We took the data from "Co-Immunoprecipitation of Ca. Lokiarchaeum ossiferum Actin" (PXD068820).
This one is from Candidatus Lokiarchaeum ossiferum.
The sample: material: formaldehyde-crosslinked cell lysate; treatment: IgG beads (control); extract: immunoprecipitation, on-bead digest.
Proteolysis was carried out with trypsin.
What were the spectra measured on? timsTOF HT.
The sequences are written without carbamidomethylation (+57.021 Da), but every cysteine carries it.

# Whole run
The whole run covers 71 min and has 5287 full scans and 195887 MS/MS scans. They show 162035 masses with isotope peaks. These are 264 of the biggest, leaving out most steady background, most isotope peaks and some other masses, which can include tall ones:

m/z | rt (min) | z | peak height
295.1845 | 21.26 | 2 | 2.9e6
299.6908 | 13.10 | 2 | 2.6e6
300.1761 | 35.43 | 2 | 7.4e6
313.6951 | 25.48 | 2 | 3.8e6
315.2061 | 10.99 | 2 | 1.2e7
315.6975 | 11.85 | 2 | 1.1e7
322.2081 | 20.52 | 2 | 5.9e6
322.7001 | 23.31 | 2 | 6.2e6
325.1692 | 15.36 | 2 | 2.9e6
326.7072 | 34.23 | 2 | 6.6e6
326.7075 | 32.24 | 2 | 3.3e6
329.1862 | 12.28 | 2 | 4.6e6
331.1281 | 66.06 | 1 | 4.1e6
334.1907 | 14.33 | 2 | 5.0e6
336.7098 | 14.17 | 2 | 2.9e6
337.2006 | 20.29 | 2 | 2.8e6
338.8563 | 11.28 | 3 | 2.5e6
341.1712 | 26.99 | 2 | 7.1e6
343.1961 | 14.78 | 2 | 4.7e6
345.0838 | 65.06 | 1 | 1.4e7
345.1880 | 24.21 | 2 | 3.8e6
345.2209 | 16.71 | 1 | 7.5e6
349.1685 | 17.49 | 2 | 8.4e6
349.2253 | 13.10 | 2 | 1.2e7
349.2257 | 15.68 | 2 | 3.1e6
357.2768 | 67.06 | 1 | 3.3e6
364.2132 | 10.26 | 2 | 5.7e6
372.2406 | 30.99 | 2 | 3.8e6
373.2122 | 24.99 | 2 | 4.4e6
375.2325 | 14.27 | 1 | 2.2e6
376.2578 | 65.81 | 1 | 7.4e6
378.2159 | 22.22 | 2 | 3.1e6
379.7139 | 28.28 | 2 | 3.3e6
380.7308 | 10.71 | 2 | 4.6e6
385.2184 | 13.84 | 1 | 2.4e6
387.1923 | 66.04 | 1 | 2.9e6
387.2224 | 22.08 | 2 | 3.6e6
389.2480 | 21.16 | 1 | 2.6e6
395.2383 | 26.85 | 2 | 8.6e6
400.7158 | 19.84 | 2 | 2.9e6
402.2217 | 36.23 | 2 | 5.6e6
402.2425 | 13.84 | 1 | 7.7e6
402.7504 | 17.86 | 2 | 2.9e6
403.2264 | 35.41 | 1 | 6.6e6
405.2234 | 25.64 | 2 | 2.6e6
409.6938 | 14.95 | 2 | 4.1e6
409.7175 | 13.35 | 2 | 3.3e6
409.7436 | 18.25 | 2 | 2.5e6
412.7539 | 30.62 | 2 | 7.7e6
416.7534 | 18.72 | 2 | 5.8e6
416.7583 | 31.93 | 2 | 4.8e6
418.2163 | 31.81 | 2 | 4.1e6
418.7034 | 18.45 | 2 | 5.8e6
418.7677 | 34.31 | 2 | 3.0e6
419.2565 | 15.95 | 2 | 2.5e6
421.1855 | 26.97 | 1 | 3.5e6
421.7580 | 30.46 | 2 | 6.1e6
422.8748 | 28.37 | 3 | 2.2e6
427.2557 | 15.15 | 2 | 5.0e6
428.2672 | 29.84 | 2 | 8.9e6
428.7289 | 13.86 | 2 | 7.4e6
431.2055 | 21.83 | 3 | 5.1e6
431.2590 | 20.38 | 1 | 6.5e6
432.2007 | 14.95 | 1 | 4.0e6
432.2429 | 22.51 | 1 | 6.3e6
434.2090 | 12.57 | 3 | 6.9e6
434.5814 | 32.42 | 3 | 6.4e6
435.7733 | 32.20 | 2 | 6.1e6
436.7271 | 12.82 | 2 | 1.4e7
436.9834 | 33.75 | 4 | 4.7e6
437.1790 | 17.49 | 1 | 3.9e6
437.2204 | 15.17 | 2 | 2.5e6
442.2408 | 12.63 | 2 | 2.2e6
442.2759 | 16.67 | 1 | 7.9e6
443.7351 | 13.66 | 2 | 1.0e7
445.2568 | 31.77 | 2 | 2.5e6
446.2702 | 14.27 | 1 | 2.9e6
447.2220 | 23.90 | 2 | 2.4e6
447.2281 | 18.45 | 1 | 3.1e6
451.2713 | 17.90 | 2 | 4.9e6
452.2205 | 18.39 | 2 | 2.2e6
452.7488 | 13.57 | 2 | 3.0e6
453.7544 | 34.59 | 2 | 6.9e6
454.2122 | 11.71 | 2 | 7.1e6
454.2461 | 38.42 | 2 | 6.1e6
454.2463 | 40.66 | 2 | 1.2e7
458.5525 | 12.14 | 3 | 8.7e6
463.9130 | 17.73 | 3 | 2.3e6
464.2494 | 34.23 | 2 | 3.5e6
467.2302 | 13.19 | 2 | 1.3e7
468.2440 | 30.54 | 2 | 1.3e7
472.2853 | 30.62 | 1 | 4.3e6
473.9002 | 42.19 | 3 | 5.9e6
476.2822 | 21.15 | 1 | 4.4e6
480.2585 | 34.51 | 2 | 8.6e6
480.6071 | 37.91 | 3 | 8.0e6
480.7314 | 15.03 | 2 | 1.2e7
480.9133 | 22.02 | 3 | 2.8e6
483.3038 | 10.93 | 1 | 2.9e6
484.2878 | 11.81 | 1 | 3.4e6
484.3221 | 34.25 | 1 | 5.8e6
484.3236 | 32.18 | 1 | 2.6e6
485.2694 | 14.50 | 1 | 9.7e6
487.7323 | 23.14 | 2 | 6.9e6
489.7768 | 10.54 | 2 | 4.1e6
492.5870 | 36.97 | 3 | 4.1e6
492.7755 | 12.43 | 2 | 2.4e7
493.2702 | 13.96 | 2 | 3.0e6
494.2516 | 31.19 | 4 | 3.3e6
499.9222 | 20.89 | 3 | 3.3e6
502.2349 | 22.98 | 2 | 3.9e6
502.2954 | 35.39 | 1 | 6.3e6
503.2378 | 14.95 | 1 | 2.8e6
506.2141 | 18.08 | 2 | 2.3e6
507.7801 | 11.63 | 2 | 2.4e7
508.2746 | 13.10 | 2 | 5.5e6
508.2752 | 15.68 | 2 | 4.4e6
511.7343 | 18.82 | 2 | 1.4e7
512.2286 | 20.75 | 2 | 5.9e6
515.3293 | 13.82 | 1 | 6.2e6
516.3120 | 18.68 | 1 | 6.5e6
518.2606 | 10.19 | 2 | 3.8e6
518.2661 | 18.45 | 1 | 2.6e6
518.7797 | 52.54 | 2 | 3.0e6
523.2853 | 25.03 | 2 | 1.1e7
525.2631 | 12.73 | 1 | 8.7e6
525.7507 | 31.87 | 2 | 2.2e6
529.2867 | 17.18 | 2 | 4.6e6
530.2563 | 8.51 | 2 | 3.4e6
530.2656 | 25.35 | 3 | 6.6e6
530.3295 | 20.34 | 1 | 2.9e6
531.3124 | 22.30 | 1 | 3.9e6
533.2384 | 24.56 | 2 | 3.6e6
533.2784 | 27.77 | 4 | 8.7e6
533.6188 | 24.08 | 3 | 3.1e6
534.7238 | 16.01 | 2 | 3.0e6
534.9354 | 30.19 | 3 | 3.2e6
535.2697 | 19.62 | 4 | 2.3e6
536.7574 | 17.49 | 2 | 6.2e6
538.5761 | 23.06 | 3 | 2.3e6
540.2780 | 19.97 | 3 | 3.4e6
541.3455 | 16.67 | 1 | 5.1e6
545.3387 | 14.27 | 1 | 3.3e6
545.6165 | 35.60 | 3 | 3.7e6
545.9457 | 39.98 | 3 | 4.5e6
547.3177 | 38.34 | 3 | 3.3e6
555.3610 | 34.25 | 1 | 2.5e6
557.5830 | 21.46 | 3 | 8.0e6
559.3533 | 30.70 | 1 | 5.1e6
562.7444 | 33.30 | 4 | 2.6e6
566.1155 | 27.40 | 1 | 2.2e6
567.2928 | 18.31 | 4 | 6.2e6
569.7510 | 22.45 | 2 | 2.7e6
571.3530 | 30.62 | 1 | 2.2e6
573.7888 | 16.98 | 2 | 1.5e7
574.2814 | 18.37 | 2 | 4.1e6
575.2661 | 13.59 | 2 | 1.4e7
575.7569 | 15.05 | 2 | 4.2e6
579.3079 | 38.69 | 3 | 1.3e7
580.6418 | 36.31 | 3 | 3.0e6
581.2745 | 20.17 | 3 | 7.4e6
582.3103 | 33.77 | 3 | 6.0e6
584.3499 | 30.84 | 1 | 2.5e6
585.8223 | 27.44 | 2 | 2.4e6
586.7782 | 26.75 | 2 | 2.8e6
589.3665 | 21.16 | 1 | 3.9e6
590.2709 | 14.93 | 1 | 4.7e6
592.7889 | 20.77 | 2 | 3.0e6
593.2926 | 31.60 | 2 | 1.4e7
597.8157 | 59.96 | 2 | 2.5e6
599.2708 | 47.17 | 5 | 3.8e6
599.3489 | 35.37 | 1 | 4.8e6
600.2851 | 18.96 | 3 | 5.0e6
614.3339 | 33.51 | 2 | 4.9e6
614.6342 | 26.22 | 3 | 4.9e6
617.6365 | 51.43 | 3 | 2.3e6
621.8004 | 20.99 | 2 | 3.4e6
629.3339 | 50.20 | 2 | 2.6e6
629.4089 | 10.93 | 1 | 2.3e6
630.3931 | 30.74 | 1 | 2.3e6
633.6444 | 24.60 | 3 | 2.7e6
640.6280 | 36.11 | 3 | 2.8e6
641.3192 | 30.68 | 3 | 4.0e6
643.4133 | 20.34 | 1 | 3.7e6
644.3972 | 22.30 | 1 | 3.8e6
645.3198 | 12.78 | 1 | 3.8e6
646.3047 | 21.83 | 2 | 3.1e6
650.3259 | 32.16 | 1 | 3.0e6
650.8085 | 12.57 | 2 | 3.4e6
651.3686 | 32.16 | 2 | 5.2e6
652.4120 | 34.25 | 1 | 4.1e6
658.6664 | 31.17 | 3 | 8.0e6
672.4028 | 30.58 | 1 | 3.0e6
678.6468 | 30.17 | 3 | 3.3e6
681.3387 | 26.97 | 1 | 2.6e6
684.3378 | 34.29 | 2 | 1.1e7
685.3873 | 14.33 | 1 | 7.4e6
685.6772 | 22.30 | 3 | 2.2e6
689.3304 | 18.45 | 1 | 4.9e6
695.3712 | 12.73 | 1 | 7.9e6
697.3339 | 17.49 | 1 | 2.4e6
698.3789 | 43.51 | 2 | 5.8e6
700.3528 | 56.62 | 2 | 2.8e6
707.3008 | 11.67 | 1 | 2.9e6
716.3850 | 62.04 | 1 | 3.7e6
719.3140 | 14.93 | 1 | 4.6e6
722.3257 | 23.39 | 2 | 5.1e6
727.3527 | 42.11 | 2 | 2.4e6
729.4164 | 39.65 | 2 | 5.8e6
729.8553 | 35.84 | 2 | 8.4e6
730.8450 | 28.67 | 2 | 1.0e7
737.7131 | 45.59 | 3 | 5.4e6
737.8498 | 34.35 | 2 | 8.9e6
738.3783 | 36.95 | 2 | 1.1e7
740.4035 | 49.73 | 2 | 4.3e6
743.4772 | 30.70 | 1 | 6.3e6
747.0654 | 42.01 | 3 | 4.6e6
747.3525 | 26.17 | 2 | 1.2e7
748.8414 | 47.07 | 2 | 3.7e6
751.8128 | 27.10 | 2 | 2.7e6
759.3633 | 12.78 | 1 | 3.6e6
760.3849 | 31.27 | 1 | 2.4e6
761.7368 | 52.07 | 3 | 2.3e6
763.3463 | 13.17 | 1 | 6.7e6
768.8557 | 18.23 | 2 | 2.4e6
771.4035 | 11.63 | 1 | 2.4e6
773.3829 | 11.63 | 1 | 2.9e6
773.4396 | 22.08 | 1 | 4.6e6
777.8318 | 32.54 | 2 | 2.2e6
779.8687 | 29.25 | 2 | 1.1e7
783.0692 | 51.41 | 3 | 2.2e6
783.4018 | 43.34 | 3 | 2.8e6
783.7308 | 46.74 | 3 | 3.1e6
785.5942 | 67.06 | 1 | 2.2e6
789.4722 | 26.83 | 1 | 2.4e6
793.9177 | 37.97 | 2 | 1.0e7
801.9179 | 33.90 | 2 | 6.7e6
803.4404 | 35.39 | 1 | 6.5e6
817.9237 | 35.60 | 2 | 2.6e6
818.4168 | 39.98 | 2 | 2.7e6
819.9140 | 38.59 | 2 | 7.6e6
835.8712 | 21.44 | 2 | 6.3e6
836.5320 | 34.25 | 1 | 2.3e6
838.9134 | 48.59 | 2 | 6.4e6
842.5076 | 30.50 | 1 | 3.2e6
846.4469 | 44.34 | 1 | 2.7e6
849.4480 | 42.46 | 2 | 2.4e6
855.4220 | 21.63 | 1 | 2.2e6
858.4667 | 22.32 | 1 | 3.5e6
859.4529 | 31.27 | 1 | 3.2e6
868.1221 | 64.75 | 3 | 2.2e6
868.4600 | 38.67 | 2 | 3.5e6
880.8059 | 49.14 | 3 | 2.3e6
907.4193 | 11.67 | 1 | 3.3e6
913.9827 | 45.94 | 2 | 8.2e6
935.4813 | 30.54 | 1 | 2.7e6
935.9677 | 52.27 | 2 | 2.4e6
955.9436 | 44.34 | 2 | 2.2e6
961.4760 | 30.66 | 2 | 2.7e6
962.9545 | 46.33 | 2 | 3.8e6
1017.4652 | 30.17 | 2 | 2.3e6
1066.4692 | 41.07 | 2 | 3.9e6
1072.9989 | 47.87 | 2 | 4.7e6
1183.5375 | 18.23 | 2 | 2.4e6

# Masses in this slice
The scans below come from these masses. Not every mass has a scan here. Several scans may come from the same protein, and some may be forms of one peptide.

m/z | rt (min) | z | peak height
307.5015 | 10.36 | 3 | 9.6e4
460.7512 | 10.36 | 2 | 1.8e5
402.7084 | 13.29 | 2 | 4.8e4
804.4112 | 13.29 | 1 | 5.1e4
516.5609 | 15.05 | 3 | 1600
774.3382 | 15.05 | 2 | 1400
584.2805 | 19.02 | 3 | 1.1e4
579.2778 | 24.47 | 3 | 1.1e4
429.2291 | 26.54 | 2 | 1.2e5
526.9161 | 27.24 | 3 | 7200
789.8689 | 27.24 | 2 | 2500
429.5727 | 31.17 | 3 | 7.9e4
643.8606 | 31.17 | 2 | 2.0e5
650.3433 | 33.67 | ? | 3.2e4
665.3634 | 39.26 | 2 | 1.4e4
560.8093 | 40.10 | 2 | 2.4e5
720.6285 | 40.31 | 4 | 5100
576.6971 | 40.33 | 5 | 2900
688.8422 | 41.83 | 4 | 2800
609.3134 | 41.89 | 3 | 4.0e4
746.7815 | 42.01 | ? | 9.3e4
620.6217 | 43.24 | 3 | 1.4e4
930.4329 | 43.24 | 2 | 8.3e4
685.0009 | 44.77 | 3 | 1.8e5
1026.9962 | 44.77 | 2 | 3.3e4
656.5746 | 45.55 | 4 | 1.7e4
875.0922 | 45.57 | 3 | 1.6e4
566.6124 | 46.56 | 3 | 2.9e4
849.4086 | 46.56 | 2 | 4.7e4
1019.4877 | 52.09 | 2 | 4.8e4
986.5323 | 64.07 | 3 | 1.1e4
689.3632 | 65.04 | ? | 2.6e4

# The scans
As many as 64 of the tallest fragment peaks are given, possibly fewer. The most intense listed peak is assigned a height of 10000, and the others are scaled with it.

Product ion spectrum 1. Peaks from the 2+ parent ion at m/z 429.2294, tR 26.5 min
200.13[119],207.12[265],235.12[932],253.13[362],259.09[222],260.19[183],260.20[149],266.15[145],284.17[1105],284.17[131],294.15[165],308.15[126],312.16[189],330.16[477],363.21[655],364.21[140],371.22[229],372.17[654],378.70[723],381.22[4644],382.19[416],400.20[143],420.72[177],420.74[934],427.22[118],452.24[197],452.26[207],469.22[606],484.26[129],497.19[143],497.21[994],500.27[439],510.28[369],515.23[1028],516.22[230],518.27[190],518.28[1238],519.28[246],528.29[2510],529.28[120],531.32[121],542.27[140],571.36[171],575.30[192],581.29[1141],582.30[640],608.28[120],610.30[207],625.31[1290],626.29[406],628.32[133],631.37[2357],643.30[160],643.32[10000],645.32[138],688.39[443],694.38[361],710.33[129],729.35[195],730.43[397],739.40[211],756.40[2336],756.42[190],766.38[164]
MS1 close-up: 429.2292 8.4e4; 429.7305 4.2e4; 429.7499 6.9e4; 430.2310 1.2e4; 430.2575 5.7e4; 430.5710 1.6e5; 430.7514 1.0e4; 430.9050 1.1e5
Assignment: TLDFPHK
Probability: 0.99
Lower-ranked matches: none
Source protein: glyceraldehyde-3-phosphate dehydrogenase (NAD(P)(+)) (phosphorylating) (NEF87_004364, A0ABY6HZS9)
Ion assignments: PH-CO internal = 207.12, PH internal = 235.12, y2 = 284.17, b3-H2O = 312.16, b3 = 330.16, y3-H2O = 363.21, y6++ = 378.70, y3 = 381.22, FPH internal = 382.19, parent-NH3++ = 420.72, DFPH internal = 497.21, y4 = 528.29, y5-H2O = 625.31, y5-NH3 = 626.29, y5 = 643.32, y6 = 756.40

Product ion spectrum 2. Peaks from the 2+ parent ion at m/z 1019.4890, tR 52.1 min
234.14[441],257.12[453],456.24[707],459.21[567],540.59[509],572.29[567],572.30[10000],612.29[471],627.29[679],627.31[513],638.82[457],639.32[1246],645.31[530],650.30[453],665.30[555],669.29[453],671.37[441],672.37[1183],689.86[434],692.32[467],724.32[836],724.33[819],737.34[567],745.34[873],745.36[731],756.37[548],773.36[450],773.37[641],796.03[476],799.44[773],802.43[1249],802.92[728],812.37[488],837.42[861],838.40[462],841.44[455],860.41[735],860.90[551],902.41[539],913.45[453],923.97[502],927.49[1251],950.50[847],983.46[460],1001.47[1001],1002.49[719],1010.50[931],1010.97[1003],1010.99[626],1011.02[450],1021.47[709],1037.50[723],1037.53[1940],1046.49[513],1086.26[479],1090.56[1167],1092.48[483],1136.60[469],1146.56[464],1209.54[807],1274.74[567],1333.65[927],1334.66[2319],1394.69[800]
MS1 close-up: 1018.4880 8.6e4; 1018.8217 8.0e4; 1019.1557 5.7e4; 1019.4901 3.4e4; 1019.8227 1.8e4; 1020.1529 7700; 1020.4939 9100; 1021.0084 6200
Assignment: IDETSVQEVSLLNDFNSK
Probability: 0.90
Lower-ranked matches: none
Source protein: N-acetyltransferase domain-containing protein (NEF87_002385, A0ABY6HRS0)
Ion assignments: b4 = 459.21, b6-H2O = 627.29, b6 = 645.31, y6 = 724.33, b7 = 773.37, y7 = 837.42, b8 = 902.41, y8 = 950.50, b9-H2O = 983.46, b9 = 1001.47, parent-H2O++ = 1010.50, parent-NH3++ = 1010.99, y9 = 1037.53, y10 = 1136.60

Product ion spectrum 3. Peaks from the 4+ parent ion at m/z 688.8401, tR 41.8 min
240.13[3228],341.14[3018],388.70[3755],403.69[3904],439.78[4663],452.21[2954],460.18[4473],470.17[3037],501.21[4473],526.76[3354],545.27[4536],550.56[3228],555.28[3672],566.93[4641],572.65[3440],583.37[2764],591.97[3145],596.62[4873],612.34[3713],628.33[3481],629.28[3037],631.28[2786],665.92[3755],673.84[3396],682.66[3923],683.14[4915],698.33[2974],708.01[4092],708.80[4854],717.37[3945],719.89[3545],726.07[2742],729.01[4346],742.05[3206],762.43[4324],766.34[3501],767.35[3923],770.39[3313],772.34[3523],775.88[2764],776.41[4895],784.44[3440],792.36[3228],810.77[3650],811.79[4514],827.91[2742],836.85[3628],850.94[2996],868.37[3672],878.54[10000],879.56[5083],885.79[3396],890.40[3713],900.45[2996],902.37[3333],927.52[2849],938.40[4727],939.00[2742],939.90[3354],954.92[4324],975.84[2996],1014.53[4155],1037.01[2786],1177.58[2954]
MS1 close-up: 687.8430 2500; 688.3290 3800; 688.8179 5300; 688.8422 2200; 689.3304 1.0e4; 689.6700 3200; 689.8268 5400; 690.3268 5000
Assignment: unassigned

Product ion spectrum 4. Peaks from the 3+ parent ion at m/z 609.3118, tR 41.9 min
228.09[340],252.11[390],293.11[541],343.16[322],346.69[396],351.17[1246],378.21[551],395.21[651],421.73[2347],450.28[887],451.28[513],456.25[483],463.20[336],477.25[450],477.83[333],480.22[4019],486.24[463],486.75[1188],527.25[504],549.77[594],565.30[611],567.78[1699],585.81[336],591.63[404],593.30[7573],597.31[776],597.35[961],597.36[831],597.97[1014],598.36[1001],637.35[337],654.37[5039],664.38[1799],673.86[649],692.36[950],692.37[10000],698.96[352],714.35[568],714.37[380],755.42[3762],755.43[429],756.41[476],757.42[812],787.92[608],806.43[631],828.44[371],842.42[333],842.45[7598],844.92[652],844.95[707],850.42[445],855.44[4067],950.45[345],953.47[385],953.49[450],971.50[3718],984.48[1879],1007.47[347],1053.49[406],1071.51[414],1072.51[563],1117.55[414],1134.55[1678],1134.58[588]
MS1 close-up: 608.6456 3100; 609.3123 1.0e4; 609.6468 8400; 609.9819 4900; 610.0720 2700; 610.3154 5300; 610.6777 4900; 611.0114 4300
Assignment: HNVEIVYESTGFFRK
Probability: 0.99
Lower-ranked matches: none
Source protein: glyceraldehyde-3-phosphate dehydrogenase (NAD(P)(+)) (phosphorylating) (NEF87_004364, A0ABY6HZS9)
Ion assignments: b2 = 252.11, NVE internal = 343.16, b6++ = 346.69, b3 = 351.17, y6++ = 378.21, y7++ = 421.73, y3 = 450.28, b4-NH3 = 463.20, y8-H2O++ = 477.25, b4 = 480.22, y8++ = 486.24, b9-H2O++ = 527.25, y9++ = 567.78, b5 = 593.30, y4 = 597.35, y5-NH3 = 637.35, y5 = 654.37, a6 = 664.38, y11++ = 673.86, b6 = 692.37, y6 = 755.42, y13++ = 787.92, y7 = 842.45, y14++ = 844.95, b7 = 855.44, y8-H2O = 953.49, y8 = 971.50, b8 = 984.48, b9-H2O = 1053.49, b9 = 1071.51, y9-NH3 = 1117.55, y9 = 1134.55

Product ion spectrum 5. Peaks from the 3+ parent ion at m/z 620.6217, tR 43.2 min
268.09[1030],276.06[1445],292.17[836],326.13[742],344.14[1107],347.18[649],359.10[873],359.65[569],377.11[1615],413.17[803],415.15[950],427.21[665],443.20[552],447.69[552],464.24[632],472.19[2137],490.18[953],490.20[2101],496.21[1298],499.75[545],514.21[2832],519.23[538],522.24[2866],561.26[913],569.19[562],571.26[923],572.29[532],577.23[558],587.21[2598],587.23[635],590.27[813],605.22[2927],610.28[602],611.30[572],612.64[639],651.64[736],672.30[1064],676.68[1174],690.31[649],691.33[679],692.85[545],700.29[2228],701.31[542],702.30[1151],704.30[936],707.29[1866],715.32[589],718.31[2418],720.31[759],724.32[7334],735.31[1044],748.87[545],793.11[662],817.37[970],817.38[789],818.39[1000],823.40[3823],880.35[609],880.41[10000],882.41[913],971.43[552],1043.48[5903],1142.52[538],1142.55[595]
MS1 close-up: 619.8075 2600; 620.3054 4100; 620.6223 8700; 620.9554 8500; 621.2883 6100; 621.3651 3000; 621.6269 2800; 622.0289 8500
Assignment: DIDCTIVYGVNNDAYK
Probability: 0.99
Lower-ranked matches: none
Source protein: glyceraldehyde-3-phosphate dehydrogenase (NAD(P)(+)) (phosphorylating) (NEF87_004364, A0ABY6HZS9)
Ion assignments: DC internal = 276.06, b3-H2O = 326.13, b3 = 344.14, IDCT internal = 490.20, y9++ = 522.24, a5 = 577.23, b5-H2O = 587.21, b5 = 605.22, y5 = 610.28, a6 = 690.31, b6-H2O = 700.29, y6-NH3 = 707.29, b6 = 718.31, y6 = 724.32, b7 = 817.37, y7 = 823.40, y8 = 880.41, y9 = 1043.48, y10 = 1142.55

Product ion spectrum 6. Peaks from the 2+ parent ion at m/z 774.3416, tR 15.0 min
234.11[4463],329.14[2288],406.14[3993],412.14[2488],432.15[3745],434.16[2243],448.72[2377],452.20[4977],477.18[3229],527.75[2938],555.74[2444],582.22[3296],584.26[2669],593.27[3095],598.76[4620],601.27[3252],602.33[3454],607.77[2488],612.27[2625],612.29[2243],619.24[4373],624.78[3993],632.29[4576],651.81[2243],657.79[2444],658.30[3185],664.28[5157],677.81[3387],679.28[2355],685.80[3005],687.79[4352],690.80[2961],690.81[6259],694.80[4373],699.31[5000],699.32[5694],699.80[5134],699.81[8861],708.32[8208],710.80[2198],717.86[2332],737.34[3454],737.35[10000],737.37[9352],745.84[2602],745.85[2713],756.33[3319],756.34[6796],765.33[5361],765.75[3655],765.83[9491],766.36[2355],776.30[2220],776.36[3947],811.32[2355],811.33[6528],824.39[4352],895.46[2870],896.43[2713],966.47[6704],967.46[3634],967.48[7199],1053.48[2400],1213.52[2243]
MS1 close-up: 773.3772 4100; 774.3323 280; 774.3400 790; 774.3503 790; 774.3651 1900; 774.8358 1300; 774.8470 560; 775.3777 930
Assignment: KGEHDAVSAASCTTN
Probability: 0.99
Lower-ranked matches: none
Source protein: glyceraldehyde-3-phosphate dehydrogenase (NAD(P)(+)) (phosphorylating) (NEF87_004364, A0ABY6HZS9)
Ion assignments: y2 = 234.11, y4-H2O = 477.18, y5 = 582.22, b12-NH3++ = 598.76, b13++ = 657.79, b13++ iso1 = 658.30, b14-H2O++ = 699.31, b14-NH3++ = 699.80, b14++ = 708.32, b7 = 737.35, parent-H2O++ = 765.33, parent-NH3++ = 765.83, y8 = 811.32, b8 = 824.39, b10 = 966.47, b10 iso1 = 967.48, b11 = 1053.48, b12 = 1213.52

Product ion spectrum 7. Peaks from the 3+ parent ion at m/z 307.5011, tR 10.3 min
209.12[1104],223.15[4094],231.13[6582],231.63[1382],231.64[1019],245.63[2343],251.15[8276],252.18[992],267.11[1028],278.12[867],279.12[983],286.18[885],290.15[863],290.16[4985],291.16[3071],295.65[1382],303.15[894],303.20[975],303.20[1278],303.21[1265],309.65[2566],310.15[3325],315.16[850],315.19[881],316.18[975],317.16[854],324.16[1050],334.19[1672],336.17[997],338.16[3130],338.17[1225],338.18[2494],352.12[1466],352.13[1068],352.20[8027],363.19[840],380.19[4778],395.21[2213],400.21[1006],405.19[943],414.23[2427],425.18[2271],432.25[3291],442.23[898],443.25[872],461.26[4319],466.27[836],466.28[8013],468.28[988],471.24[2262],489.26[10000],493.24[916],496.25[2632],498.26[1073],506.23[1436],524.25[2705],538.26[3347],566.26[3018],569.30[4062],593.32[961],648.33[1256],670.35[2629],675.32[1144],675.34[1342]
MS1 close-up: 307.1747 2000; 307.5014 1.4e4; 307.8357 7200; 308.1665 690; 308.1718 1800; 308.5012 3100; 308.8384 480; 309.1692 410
Assignment: HLTHEGVK
Probability: 0.98
Lower-ranked matches: none
Source protein: glyceraldehyde-3-phosphate dehydrogenase (NAD(P)(+)) (phosphorylating) (NEF87_004364, A0ABY6HZS9)
Ion assignments: a2 = 223.15, b2 = 251.15, y3-NH3 = 286.18, y3 = 303.20, b5++ = 309.65, b3-H2O = 334.19, b6++ = 338.16, b3 = 352.20, y4-H2O = 414.23, THEG internal = 425.18, y4 = 432.25, a4 = 461.26, b4-H2O = 471.24, b4 = 489.26, y5 = 569.30, y6 = 670.35, b6 = 675.32

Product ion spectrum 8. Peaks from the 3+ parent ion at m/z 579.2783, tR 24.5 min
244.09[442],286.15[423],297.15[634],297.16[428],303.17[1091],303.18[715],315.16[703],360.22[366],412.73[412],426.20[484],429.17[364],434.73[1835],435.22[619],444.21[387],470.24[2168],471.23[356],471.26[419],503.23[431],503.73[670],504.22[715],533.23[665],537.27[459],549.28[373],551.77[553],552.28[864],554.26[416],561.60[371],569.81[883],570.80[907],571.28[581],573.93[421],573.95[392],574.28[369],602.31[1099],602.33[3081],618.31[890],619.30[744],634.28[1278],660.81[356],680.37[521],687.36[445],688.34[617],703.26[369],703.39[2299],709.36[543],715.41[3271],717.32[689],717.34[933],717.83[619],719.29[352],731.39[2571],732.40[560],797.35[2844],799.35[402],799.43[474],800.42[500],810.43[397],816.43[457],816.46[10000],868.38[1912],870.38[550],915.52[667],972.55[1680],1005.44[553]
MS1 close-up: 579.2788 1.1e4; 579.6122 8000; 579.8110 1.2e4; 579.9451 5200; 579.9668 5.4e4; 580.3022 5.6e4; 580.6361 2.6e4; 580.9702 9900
Assignment: RGAMTTIHAYTN(+0.98)DQR
Probability: 0.95
Lower-ranked matches: none
Source protein: glyceraldehyde-3-phosphate dehydrogenase (NAD(P)(+)) (phosphorylating) (NEF87_004364, A0ABY6HZS9)
Ion assignments: y2-NH3 = 286.15, y2 = 303.18, b8++ = 434.73, b9++ = 470.24, y8++ = 503.23, y4 = 533.23, b10++ = 551.77, b11++ = 602.31, b6 = 618.31, y5 = 634.28, y11++ = 660.81, a7 = 703.39, b13++ = 717.32, y12-NH3++ = 717.83, b7 = 731.39, y6 = 797.35, y7 = 868.38, y8 = 1005.44

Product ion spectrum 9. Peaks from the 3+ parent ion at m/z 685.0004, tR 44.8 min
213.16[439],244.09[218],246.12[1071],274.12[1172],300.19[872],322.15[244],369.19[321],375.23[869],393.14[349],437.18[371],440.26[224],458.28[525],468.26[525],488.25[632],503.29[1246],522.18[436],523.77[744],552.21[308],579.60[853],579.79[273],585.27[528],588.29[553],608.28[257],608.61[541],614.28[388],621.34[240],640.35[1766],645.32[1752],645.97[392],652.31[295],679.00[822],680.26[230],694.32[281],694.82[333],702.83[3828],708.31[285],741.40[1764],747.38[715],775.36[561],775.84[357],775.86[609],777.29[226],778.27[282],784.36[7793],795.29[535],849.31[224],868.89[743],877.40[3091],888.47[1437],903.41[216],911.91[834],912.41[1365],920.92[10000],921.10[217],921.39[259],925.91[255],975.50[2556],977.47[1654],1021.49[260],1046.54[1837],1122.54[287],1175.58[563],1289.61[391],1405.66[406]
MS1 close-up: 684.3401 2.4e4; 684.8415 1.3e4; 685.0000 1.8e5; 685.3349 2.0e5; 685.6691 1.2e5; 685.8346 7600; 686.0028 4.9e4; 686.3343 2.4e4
Assignment: VLSWYDNEASFTHQSIR
Probability: 0.99
Lower-ranked matches: none
Source protein: glyceraldehyde-3-phosphate dehydrogenase (NAD(P)(+)) (phosphorylating) (NEF87_004364, A0ABY6HZS9)
Ion assignments: b2 = 213.16, NE internal = 244.09, SW internal = 274.12, b3 = 300.19, y3 = 375.23, YDN internal = 393.14, SWY internal = 437.18, b4-H2O = 468.26, y8++ = 488.25, y4 = 503.29, y9++ = 523.77, SWYD internal = 552.21, y14+++ = 585.27, y10++ = 588.29, y15+++ = 614.28, y5 = 640.35, y11++ = 645.32, parent-H2O+++ = 679.00, y12-NH3++ = 694.32, y12-NH3++ iso1 = 694.82, y12++ = 702.83, y6 = 741.40, y13-H2O++ = 775.36, b13++ = 775.84, y13-H2O++ iso1 = 775.86, y13++ = 784.36, y14-NH3++ = 868.89, y14++ = 877.40, y7 = 888.47, y15-H2O++ = 911.91, y15-NH3++ = 912.41, y15++ = 920.92, y8 = 975.50, y16++ = 977.47, y9 = 1046.54, y10 = 1175.58, y11 = 1289.61

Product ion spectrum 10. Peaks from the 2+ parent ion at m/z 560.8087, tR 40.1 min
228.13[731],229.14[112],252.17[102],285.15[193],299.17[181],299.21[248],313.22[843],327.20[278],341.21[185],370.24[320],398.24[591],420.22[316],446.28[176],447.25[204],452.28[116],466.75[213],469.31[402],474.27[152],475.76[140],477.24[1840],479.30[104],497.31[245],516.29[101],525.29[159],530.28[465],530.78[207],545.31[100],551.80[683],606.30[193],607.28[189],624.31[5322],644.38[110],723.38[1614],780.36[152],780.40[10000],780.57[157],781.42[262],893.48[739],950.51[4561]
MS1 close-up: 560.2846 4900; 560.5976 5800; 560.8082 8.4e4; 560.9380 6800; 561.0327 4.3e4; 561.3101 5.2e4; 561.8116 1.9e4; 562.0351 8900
Assignment: no reliable match

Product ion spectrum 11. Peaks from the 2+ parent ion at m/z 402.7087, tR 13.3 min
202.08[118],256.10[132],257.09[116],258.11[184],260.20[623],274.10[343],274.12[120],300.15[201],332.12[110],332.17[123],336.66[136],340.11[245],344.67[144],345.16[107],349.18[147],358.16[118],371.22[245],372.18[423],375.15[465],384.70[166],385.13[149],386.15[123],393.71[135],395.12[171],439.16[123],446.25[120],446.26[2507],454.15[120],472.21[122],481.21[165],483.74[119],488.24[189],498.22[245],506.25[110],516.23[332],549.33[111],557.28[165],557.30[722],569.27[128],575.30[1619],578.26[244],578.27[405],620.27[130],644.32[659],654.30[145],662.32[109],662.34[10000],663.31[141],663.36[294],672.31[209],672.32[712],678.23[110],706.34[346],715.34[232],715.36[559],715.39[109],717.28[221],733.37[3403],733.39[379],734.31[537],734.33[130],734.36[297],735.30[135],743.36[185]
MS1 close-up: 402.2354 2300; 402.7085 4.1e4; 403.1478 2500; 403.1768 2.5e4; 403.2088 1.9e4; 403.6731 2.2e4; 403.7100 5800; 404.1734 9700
Assignment: AASEGELK
Probability: 0.99
Lower-ranked matches: none
Source protein: glyceraldehyde-3-phosphate dehydrogenase (NAD(P)(+)) (phosphorylating) (NEF87_004364, A0ABY6HZS9)
Ion assignments: y2 = 260.20, GEL internal = 300.15, y3-H2O = 371.22, parent-H2O++ = 393.71, y4 = 446.26, y5-H2O = 557.30, y5 = 575.30, y6-H2O = 644.32, y6 = 662.34, y7-H2O = 715.36, y7 = 733.37

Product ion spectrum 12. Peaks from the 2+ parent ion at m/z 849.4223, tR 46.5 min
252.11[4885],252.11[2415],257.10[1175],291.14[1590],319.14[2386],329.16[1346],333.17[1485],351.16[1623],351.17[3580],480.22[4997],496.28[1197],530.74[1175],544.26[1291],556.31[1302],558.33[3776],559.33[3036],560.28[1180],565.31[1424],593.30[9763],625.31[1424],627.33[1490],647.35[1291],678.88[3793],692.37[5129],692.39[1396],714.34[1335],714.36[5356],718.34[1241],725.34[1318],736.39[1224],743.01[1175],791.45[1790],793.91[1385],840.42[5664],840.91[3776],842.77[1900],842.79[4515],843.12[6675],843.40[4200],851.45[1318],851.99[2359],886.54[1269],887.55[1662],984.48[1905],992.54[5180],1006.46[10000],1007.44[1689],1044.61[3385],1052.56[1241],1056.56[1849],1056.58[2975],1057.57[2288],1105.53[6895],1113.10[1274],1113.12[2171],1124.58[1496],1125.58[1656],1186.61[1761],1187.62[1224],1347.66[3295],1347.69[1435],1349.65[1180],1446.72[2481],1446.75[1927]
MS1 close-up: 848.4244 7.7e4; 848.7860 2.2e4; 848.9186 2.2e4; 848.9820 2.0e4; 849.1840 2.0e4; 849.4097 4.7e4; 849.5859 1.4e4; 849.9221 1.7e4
Compared with scan 4, the neutral mass is about 128.08 Da lighter. Recurring here: that scan's b2, b3, b4, b5, b6 and b8. Shifted by that mass: that scan's y6 to 627.33 (y5 here), y7 to 714.36 (y6 here), y8 to 843.40 (y7 here), y9 to 1006.46 (y8 here).
Assignment: HNVEIVYESTGFFR
Probability: 0.99
Lower-ranked matches: none
Source protein: glyceraldehyde-3-phosphate dehydrogenase (NAD(P)(+)) (phosphorylating) (NEF87_004364, A0ABY6HZS9)
Ion assignments: b2 = 252.11, b3-H2O = 333.17, b3 = 351.17, b4 = 480.22, y9-H2O++ = 544.26, a5 = 565.31, b5 = 593.30, y5 = 627.33, b6 = 692.37, y6 = 714.36, parent-H2O++ = 840.42, parent-NH3++ = 840.91, y7 = 843.40, b8 = 984.48, y8 = 1006.46, y9 = 1105.53, y11 = 1347.66, y12 = 1446.72

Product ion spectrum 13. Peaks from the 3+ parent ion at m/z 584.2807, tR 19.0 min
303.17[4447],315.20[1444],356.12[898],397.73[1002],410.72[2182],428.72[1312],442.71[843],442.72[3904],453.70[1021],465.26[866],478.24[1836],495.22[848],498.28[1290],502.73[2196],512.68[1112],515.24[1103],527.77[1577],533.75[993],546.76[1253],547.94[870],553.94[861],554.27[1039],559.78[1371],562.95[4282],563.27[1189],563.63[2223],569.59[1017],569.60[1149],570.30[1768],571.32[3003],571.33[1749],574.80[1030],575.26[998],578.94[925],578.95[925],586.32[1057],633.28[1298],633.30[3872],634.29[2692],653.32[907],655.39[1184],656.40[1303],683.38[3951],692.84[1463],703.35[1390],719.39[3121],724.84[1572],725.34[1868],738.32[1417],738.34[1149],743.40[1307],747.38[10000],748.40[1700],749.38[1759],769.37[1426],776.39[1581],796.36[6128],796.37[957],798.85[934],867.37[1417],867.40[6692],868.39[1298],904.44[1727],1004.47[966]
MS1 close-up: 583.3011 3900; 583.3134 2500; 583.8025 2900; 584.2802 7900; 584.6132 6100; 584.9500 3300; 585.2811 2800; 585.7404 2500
Assignment: RGAM(+15.99)TTIHAYTNDQR
Probability: 0.90
Lower-ranked matches: none
Source protein: glyceraldehyde-3-phosphate dehydrogenase (NAD(P)(+)) (phosphorylating) (NEF87_004364, A0ABY6HZS9)
Ion assignments: y2 = 303.17, b8++ = 442.72, b9++ = 478.24, y8++ = 502.73, b5-H2O = 515.24, b10++ = 559.78, parent-CH4SO+++ = 562.95, b6-CH4SO = 570.30, y5 = 633.30, b6 = 634.29, b7-CH4SO = 683.38, a7 = 719.39, b13++ = 724.84, y12-NH3++ = 725.34, b7 = 747.38, y6 = 796.36, y7 = 867.40

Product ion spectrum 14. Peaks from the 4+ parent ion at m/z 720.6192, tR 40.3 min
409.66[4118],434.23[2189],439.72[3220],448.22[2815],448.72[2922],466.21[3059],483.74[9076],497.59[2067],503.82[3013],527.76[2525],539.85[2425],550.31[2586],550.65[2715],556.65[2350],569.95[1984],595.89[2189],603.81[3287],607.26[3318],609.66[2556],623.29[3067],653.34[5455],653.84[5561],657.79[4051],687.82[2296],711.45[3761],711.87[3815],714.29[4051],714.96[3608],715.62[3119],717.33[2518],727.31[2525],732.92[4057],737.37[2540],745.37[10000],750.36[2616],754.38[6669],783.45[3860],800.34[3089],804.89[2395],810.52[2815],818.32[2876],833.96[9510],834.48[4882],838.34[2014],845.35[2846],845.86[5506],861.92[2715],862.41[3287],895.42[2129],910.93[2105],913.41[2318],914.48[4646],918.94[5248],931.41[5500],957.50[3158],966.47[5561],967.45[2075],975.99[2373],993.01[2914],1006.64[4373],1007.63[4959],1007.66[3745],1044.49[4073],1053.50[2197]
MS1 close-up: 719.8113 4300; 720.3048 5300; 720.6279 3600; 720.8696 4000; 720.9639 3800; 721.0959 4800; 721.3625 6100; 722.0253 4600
Against scan 6, this peptide measures about 1331.78 Da heavier. The peaks in common include scan 6's b10, b11 and b13++.
Assignment: KGEHDAVSAASCTTNCLAPVVSVLHKK
Probability: 0.90
Lower-ranked matches: none
Source protein: glyceraldehyde-3-phosphate dehydrogenase (NAD(P)(+)) (phosphorylating) (NEF87_004364, A0ABY6HZS9)
Ion assignments: b9++ = 448.22, b9++ iso1 = 448.72, b10++ = 483.74, y9++ = 503.82, y11++ = 595.89, b12++ = 607.26, y16+++ = 609.66, b13++ = 657.79, y6 = 711.45, y13++ = 732.92, b7 = 737.37, y14++ = 783.45, y7 = 810.52, y15++ = 833.96, b16++ = 845.35, b16++ iso1 = 845.86, b9 = 895.42, y17++ = 957.50, b10 = 966.47, y18++ = 993.01, y9 = 1006.64, y9 iso1 = 1007.63, b11 = 1053.50

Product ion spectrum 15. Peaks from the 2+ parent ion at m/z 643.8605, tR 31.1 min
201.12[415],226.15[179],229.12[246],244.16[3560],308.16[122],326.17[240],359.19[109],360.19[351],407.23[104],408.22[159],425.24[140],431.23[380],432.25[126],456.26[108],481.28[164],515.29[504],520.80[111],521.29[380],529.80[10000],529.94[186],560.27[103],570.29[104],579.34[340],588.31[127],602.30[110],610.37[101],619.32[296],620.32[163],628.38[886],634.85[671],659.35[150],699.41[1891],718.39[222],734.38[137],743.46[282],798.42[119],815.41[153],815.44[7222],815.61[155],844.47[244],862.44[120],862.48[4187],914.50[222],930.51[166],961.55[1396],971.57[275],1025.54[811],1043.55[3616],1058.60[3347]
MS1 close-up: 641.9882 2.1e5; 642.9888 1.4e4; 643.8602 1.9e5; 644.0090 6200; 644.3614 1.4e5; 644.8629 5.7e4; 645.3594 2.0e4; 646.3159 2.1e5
Assignment: EVPVYAIRDPK
Probability: 0.99
Lower-ranked matches: none
Source protein: glyceraldehyde-3-phosphate dehydrogenase (NAD(P)(+)) (phosphorylating) (NEF87_004364, A0ABY6HZS9)
Ion assignments: y2-H2O = 226.15, b2 = 229.12, y2 = 244.16, b3 = 326.17, y3 = 359.19, PVY internal = 360.19, b4-H2O = 407.23, b4 = 425.24, PVYA internal = 431.23, b8-NH3++ = 456.26, y8++ = 481.28, y4 = 515.29, y9-H2O++ = 520.80, y9-NH3++ = 521.29, y9++ = 529.80, b5-H2O = 570.29, y10++ = 579.34, b5 = 588.31, y5-H2O = 610.37, y5 = 628.38, parent-H2O++ = 634.85, b6 = 659.35, y6 = 699.41, y7-H2O = 844.47, y7 = 862.48, y8 = 961.55, b9-H2O = 1025.54, b9 = 1043.55, y9 = 1058.60

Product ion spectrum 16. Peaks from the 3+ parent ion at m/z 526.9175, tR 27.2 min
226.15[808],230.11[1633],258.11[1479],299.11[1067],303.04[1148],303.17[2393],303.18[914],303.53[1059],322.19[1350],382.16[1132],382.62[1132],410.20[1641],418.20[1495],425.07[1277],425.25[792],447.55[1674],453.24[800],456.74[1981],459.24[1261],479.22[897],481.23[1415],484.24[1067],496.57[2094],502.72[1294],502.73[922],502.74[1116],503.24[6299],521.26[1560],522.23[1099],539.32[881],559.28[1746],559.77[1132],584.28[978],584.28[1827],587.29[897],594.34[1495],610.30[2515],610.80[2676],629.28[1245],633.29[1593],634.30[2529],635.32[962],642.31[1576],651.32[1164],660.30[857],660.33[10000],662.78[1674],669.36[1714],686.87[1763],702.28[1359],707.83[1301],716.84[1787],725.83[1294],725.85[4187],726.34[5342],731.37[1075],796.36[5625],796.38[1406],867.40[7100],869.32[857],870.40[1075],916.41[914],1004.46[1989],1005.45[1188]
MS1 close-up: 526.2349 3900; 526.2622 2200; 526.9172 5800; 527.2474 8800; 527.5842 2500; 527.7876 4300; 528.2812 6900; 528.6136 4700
Relative to scan 13, the neutral mass is about 172.09 Da lighter. Shared peaks include that scan's y2, y5, y6, y7 and y8++.
Assignment: GAMTTIHAYTNDQR
Probability: 0.99
Lower-ranked matches: none
Source protein: glyceraldehyde-3-phosphate dehydrogenase (NAD(P)(+)) (phosphorylating) (NEF87_004364, A0ABY6HZS9)
Ion assignments: y4-NH3++ = 258.11, y2 = 303.18, IHA internal = 322.19, y3 = 418.20, TTIH internal = 453.24, y8++ = 502.73, y9++ = 559.28, y5 = 633.29, y11-H2O++ = 651.32, y11++ = 660.33, y12-H2O++ = 716.84, y12++ = 725.83, y6 = 796.36, y7 = 867.40, y8 = 1004.46

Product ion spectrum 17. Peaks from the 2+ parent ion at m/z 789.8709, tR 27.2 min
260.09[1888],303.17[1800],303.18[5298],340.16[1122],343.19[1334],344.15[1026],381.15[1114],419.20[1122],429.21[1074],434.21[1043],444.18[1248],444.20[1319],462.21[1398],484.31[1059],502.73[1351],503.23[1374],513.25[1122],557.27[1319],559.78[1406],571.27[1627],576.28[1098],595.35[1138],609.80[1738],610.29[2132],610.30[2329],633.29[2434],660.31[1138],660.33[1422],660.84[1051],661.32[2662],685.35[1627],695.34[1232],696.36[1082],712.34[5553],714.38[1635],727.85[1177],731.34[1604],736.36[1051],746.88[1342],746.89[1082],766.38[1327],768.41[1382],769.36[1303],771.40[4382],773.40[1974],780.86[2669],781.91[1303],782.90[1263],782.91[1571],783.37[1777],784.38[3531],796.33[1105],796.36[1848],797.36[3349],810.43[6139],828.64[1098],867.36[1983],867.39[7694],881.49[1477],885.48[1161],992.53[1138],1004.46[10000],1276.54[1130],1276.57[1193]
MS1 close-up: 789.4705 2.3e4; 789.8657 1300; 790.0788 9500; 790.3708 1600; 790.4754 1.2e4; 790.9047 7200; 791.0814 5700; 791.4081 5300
The same neutral mass as scan 16, in a different charge state and at about the same time. Shared peaks include that scan's y2, y5, y6, y7, y8, y8++ and y11++.
Assignment: GAMTTIHAYTNDQR
Probability: 0.99
Lower-ranked matches: none
Source protein: glyceraldehyde-3-phosphate dehydrogenase (NAD(P)(+)) (phosphorylating) (NEF87_004364, A0ABY6HZS9)
Ion assignments: y2 = 303.18, a5 = 434.21, b5-H2O = 444.20, b5 = 462.21, y8++ = 502.73, y8++ iso1 = 503.23, b6-H2O = 557.27, y10++ = 609.80, y10++ iso1 = 610.30, y5 = 633.29, y11++ = 660.33, b7 = 712.34, parent-H2O++ = 780.86, b8 = 783.37, y6 = 796.36, y7 = 867.39, y8 = 1004.46, b12 = 1276.57

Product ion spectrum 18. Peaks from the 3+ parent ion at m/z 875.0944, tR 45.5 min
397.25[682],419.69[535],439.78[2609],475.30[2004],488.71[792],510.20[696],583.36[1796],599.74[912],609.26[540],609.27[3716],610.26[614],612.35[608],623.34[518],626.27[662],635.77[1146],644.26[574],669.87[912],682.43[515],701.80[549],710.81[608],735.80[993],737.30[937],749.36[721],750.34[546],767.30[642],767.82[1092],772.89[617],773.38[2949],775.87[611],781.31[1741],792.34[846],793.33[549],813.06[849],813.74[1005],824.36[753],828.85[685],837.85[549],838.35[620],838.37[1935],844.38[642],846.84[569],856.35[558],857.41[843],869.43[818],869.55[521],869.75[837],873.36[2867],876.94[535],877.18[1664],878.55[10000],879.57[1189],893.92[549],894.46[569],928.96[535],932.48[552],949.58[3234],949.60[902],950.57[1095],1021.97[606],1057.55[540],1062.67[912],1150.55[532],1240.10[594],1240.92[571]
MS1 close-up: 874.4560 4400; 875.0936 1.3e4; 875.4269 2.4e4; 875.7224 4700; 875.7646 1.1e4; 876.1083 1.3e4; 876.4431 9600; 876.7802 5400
Assignment: GEHDAVSAASCTTNCLAPVVSVLHK
Probability: 0.90
Lower-ranked matches: none
Source protein: glyceraldehyde-3-phosphate dehydrogenase (NAD(P)(+)) (phosphorylating) (NEF87_004364, A0ABY6HZS9)
Ion assignments: b9++ = 419.69, y8++ = 439.78, y9++ = 475.30, b5 = 510.20, y5 = 583.36, b6 = 609.27, b13++ = 644.26, y6 = 682.43, b15++ = 781.31, b16-H2O++ = 828.85, b16++ = 837.85, b16++ iso1 = 838.35, b9 = 838.37, parent-NH3+++ = 869.43, b17++ = 873.36, y8 = 878.55, y17++ = 928.96, y9 = 949.58, y20++ = 1057.55, y10 = 1062.67, y22++ = 1150.55

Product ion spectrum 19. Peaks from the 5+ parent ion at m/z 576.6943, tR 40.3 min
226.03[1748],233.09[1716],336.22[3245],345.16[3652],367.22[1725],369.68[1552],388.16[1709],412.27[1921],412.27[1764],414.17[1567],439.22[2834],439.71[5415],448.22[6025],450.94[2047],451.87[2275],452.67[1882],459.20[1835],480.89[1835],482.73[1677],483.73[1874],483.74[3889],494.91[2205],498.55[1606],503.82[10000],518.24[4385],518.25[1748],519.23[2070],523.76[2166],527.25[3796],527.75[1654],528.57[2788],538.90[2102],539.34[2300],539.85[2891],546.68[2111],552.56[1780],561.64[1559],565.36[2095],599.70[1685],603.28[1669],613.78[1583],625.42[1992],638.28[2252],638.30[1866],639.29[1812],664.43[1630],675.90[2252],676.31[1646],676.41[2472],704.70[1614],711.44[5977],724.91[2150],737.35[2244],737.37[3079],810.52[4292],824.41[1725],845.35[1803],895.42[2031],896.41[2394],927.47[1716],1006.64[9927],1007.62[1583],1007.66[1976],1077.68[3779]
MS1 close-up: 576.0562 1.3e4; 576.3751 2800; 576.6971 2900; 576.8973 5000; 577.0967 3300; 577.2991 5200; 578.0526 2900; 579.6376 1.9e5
The same neutral mass as scan 14, in a different charge state and at about the same time. The peaks in common include that scan's b9, b9++, b10++, b16++, y6, y7, y9 and y9++.
Assignment: KGEHDAVSAASCTTNCLAPVVSVLHKK
Probability: 0.99
Lower-ranked matches: none
Source protein: glyceraldehyde-3-phosphate dehydrogenase (NAD(P)(+)) (phosphorylating) (NEF87_004364, A0ABY6HZS9)
Ion assignments: y9+++ = 336.22, CLA internal = 345.16, NCL internal = 388.16, y3 = 412.27, b9-H2O++ = 439.22, b9-NH3++ = 439.71, b9++ = 448.22, y12+++ = 450.94, NCLA internal = 459.20, b10++ = 483.74, y9++ = 503.82, b11-H2O++ = 518.24, b11++ = 527.25, y10++ = 539.34, b6 = 638.30, y12++ = 675.90, y6 = 711.44, b7 = 737.35, y7 = 810.52, b8 = 824.41, b16++ = 845.35, b9 = 895.42, y9 = 1006.64, y10 = 1077.68

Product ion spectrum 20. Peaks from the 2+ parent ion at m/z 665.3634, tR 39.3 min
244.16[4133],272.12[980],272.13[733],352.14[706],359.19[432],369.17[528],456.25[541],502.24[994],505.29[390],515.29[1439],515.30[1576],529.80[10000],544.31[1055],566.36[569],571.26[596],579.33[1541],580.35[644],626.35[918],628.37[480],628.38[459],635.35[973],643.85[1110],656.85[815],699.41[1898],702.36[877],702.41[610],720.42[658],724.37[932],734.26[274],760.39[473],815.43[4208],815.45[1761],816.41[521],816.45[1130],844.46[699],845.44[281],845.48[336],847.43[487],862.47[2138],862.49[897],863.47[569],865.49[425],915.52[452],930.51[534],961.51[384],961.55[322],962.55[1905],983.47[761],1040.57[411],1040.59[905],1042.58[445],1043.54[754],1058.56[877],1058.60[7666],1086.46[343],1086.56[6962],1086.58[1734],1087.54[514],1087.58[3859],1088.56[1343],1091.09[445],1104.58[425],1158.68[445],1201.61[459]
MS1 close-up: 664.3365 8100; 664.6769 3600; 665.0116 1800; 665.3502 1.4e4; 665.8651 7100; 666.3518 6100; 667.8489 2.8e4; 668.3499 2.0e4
Relative to scan 15, this peptide measures about 43.01 Da heavier. Shared peaks include scan 15's y4, y5, y6, y7, y8, y9, y9++ and y10++. Shifted by that mass: that scan's b2 to 272.13, b3 to 369.17, b6 to 702.36, b9 to 1086.56.
Assignment: (+43.01)-EVPVYAIRDPK
Probability: 0.90
Lower-ranked matches: none
Source protein: glyceraldehyde-3-phosphate dehydrogenase (NAD(P)(+)) (phosphorylating) (NEF87_004364, A0ABY6HZS9)
Ion assignments: y2 = 244.16, b2 = 272.13, y3 = 359.19, b3 = 369.17, y4 = 515.30, y9++ = 529.80, PVYAI internal = 544.31, y10++ = 579.33, y5 = 628.38, parent-NH3++ = 656.85, y6 = 699.41, b6 = 702.36, b7 = 815.43, y7-H2O = 844.46, y7-NH3 = 845.44, y7 = 862.47, y8 = 961.55, y9-H2O = 1040.59, a9 = 1058.56, y9 = 1058.60, b9 = 1086.56

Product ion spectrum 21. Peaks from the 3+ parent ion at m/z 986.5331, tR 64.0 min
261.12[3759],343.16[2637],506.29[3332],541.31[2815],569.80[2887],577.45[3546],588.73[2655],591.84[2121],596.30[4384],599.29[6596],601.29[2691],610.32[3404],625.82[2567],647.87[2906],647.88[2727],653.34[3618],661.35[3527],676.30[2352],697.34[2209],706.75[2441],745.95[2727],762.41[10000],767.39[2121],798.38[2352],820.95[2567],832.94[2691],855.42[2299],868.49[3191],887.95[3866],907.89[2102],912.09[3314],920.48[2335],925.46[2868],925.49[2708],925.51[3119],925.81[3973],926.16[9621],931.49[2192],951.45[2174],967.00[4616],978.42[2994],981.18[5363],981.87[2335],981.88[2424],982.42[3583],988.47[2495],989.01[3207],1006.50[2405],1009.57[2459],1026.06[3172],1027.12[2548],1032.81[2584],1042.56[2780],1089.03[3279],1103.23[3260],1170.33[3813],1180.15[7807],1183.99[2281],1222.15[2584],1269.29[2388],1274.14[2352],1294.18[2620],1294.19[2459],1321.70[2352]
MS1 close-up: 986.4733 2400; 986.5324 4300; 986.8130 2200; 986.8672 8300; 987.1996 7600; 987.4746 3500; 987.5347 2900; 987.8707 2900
Assignment: LAWNNPNVEIVAINDLTAPETTAHLLK
Probability: 0.60
Lower-ranked matches: none
Source protein: glyceraldehyde-3-phosphate dehydrogenase (NAD(P)(+)) (phosphorylating) (NEF87_004364, A0ABY6HZS9), if the peptide is right
Ion assignments: b5 = 599.29, y12++ = 647.87, y14++ = 762.41, y9 = 1009.57, y22++ = 1180.15, y24++ = 1294.19, b12 = 1321.70

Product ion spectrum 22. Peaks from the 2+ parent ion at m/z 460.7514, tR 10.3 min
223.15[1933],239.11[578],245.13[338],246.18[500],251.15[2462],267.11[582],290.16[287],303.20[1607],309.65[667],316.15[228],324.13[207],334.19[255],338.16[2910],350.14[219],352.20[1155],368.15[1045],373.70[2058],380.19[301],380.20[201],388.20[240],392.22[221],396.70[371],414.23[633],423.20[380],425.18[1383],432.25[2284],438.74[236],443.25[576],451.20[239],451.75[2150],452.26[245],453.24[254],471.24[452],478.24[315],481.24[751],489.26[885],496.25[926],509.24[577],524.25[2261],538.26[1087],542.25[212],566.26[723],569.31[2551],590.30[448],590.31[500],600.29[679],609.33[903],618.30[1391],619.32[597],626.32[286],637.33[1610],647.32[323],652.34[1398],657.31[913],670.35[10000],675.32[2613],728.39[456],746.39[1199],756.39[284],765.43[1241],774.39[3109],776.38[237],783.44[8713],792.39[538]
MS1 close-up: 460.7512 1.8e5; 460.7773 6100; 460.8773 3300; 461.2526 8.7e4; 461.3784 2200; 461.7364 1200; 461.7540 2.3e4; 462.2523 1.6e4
The same neutral mass as scan 7, in a different charge state and at about the same time. Recurring here: scan 7's b3, b4, b6, b6++, y3, y4, y5 and y6.
Assignment: HLTHEGVK
Probability: 0.99
Lower-ranked matches: none
Source protein: glyceraldehyde-3-phosphate dehydrogenase (NAD(P)(+)) (phosphorylating) (NEF87_004364, A0ABY6HZS9)
Ion assignments: a2 = 223.15, b4++ = 245.13, y2 = 246.18, b2 = 251.15, HE internal = 267.11, y3 = 303.20, HEG internal = 324.13, b3-H2O = 334.19, b6++ = 338.16, THE-H2O internal = 350.14, b3 = 352.20, THE internal = 368.15, y7++ = 392.22, y4-H2O = 414.23, HEGV internal = 423.20, THEG internal = 425.18, y4 = 432.25, parent-H2O++ = 451.75, b4-H2O = 471.24, LTHE internal = 481.24, b4 = 489.26, y5 = 569.31, a5 = 590.31, b5-H2O = 600.29, b5 = 618.30, a6 = 647.32, y6-H2O = 652.34, b6-H2O = 657.31, y6 = 670.35, b6 = 675.32, a7 = 746.39, b7-H2O = 756.39, y7-H2O = 765.43, b7 = 774.39, y7 = 783.44

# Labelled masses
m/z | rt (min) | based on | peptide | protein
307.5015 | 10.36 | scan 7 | HLTHEGVK | glyceraldehyde-3-phosphate dehydrogenase (NAD(P)(+)) (phosphorylating) (A0ABY6HZS9)
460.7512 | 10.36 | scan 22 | HLTHEGVK | glyceraldehyde-3-phosphate dehydrogenase (NAD(P)(+)) (phosphorylating) (A0ABY6HZS9)
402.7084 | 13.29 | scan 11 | AASEGELK | glyceraldehyde-3-phosphate dehydrogenase (NAD(P)(+)) (phosphorylating) (A0ABY6HZS9)
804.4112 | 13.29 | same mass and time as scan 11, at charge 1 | AASEGELK | glyceraldehyde-3-phosphate dehydrogenase (NAD(P)(+)) (phosphorylating) (A0ABY6HZS9)
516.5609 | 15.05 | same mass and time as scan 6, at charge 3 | KGEHDAVSAASCTTN | glyceraldehyde-3-phosphate dehydrogenase (NAD(P)(+)) (phosphorylating) (A0ABY6HZS9)
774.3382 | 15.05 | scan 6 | KGEHDAVSAASCTTN | glyceraldehyde-3-phosphate dehydrogenase (NAD(P)(+)) (phosphorylating) (A0ABY6HZS9)
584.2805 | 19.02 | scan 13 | RGAM(+15.99)TTIHAYTNDQR | glyceraldehyde-3-phosphate dehydrogenase (NAD(P)(+)) (phosphorylating) (A0ABY6HZS9)
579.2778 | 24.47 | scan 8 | RGAMTTIHAYTN(+0.98)DQR | glyceraldehyde-3-phosphate dehydrogenase (NAD(P)(+)) (phosphorylating) (A0ABY6HZS9)
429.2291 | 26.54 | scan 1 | TLDFPHK | glyceraldehyde-3-phosphate dehydrogenase (NAD(P)(+)) (phosphorylating) (A0ABY6HZS9)
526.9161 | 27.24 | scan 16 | GAMTTIHAYTNDQR | glyceraldehyde-3-phosphate dehydrogenase (NAD(P)(+)) (phosphorylating) (A0ABY6HZS9)
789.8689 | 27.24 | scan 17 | GAMTTIHAYTNDQR | glyceraldehyde-3-phosphate dehydrogenase (NAD(P)(+)) (phosphorylating) (A0ABY6HZS9)
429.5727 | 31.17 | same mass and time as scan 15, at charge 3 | EVPVYAIRDPK | glyceraldehyde-3-phosphate dehydrogenase (NAD(P)(+)) (phosphorylating) (A0ABY6HZS9)
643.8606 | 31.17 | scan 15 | EVPVYAIRDPK | glyceraldehyde-3-phosphate dehydrogenase (NAD(P)(+)) (phosphorylating) (A0ABY6HZS9)
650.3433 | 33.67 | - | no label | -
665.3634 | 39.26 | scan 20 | (+43.01)-EVPVYAIRDPK | glyceraldehyde-3-phosphate dehydrogenase (NAD(P)(+)) (phosphorylating) (A0ABY6HZS9)
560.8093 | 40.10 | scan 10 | no label | -
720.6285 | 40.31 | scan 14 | KGEHDAVSAASCTTNCLAPVVSVLHKK | glyceraldehyde-3-phosphate dehydrogenase (NAD(P)(+)) (phosphorylating) (A0ABY6HZS9)
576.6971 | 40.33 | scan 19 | KGEHDAVSAASCTTNCLAPVVSVLHKK | glyceraldehyde-3-phosphate dehydrogenase (NAD(P)(+)) (phosphorylating) (A0ABY6HZS9)
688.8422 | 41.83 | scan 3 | no label | -
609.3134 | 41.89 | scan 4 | HNVEIVYESTGFFRK | glyceraldehyde-3-phosphate dehydrogenase (NAD(P)(+)) (phosphorylating) (A0ABY6HZS9)
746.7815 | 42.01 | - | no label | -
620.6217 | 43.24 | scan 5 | DIDCTIVYGVNNDAYK | glyceraldehyde-3-phosphate dehydrogenase (NAD(P)(+)) (phosphorylating) (A0ABY6HZS9)
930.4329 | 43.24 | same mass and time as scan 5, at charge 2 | DIDCTIVYGVNNDAYK | glyceraldehyde-3-phosphate dehydrogenase (NAD(P)(+)) (phosphorylating) (A0ABY6HZS9)
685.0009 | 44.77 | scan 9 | VLSWYDNEASFTHQSIR | glyceraldehyde-3-phosphate dehydrogenase (NAD(P)(+)) (phosphorylating) (A0ABY6HZS9)
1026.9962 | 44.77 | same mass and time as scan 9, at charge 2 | VLSWYDNEASFTHQSIR | glyceraldehyde-3-phosphate dehydrogenase (NAD(P)(+)) (phosphorylating) (A0ABY6HZS9)
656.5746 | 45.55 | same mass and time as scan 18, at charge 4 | GEHDAVSAASCTTNCLAPVVSVLHK | glyceraldehyde-3-phosphate dehydrogenase (NAD(P)(+)) (phosphorylating) (A0ABY6HZS9)
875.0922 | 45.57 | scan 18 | GEHDAVSAASCTTNCLAPVVSVLHK | glyceraldehyde-3-phosphate dehydrogenase (NAD(P)(+)) (phosphorylating) (A0ABY6HZS9)
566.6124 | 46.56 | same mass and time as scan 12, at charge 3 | HNVEIVYESTGFFR | glyceraldehyde-3-phosphate dehydrogenase (NAD(P)(+)) (phosphorylating) (A0ABY6HZS9)
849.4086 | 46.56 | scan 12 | HNVEIVYESTGFFR | glyceraldehyde-3-phosphate dehydrogenase (NAD(P)(+)) (phosphorylating) (A0ABY6HZS9)
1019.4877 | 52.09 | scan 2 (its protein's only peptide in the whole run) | IDETSVQEVSLLNDFNSK | N-acetyltransferase domain-containing protein (A0ABY6HRS0) (rests on one peptide)
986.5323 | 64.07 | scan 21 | LAWNNPNVEIVAINDLTAPETTAHLLK (uncertain) | glyceraldehyde-3-phosphate dehydrogenase (NAD(P)(+)) (phosphorylating) (A0ABY6HZS9), if the peptide is right
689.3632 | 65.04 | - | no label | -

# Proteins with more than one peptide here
- Scans 1, 4, 5, 6, 7, 8, 9, 11, 12, 13, 14, 15, 16, 17, 18, 19, 20 and 22: 13 peptides of glyceraldehyde-3-phosphate dehydrogenase (NAD(P)(+)) (phosphorylating) (NEF87_004364, A0ABY6HZS9). These scans cover residues 71-81, 88-102, 109-116, 127-169, 174-195, 265-272 and 311-327 of its 332 residues. Scan 21 may belong here too.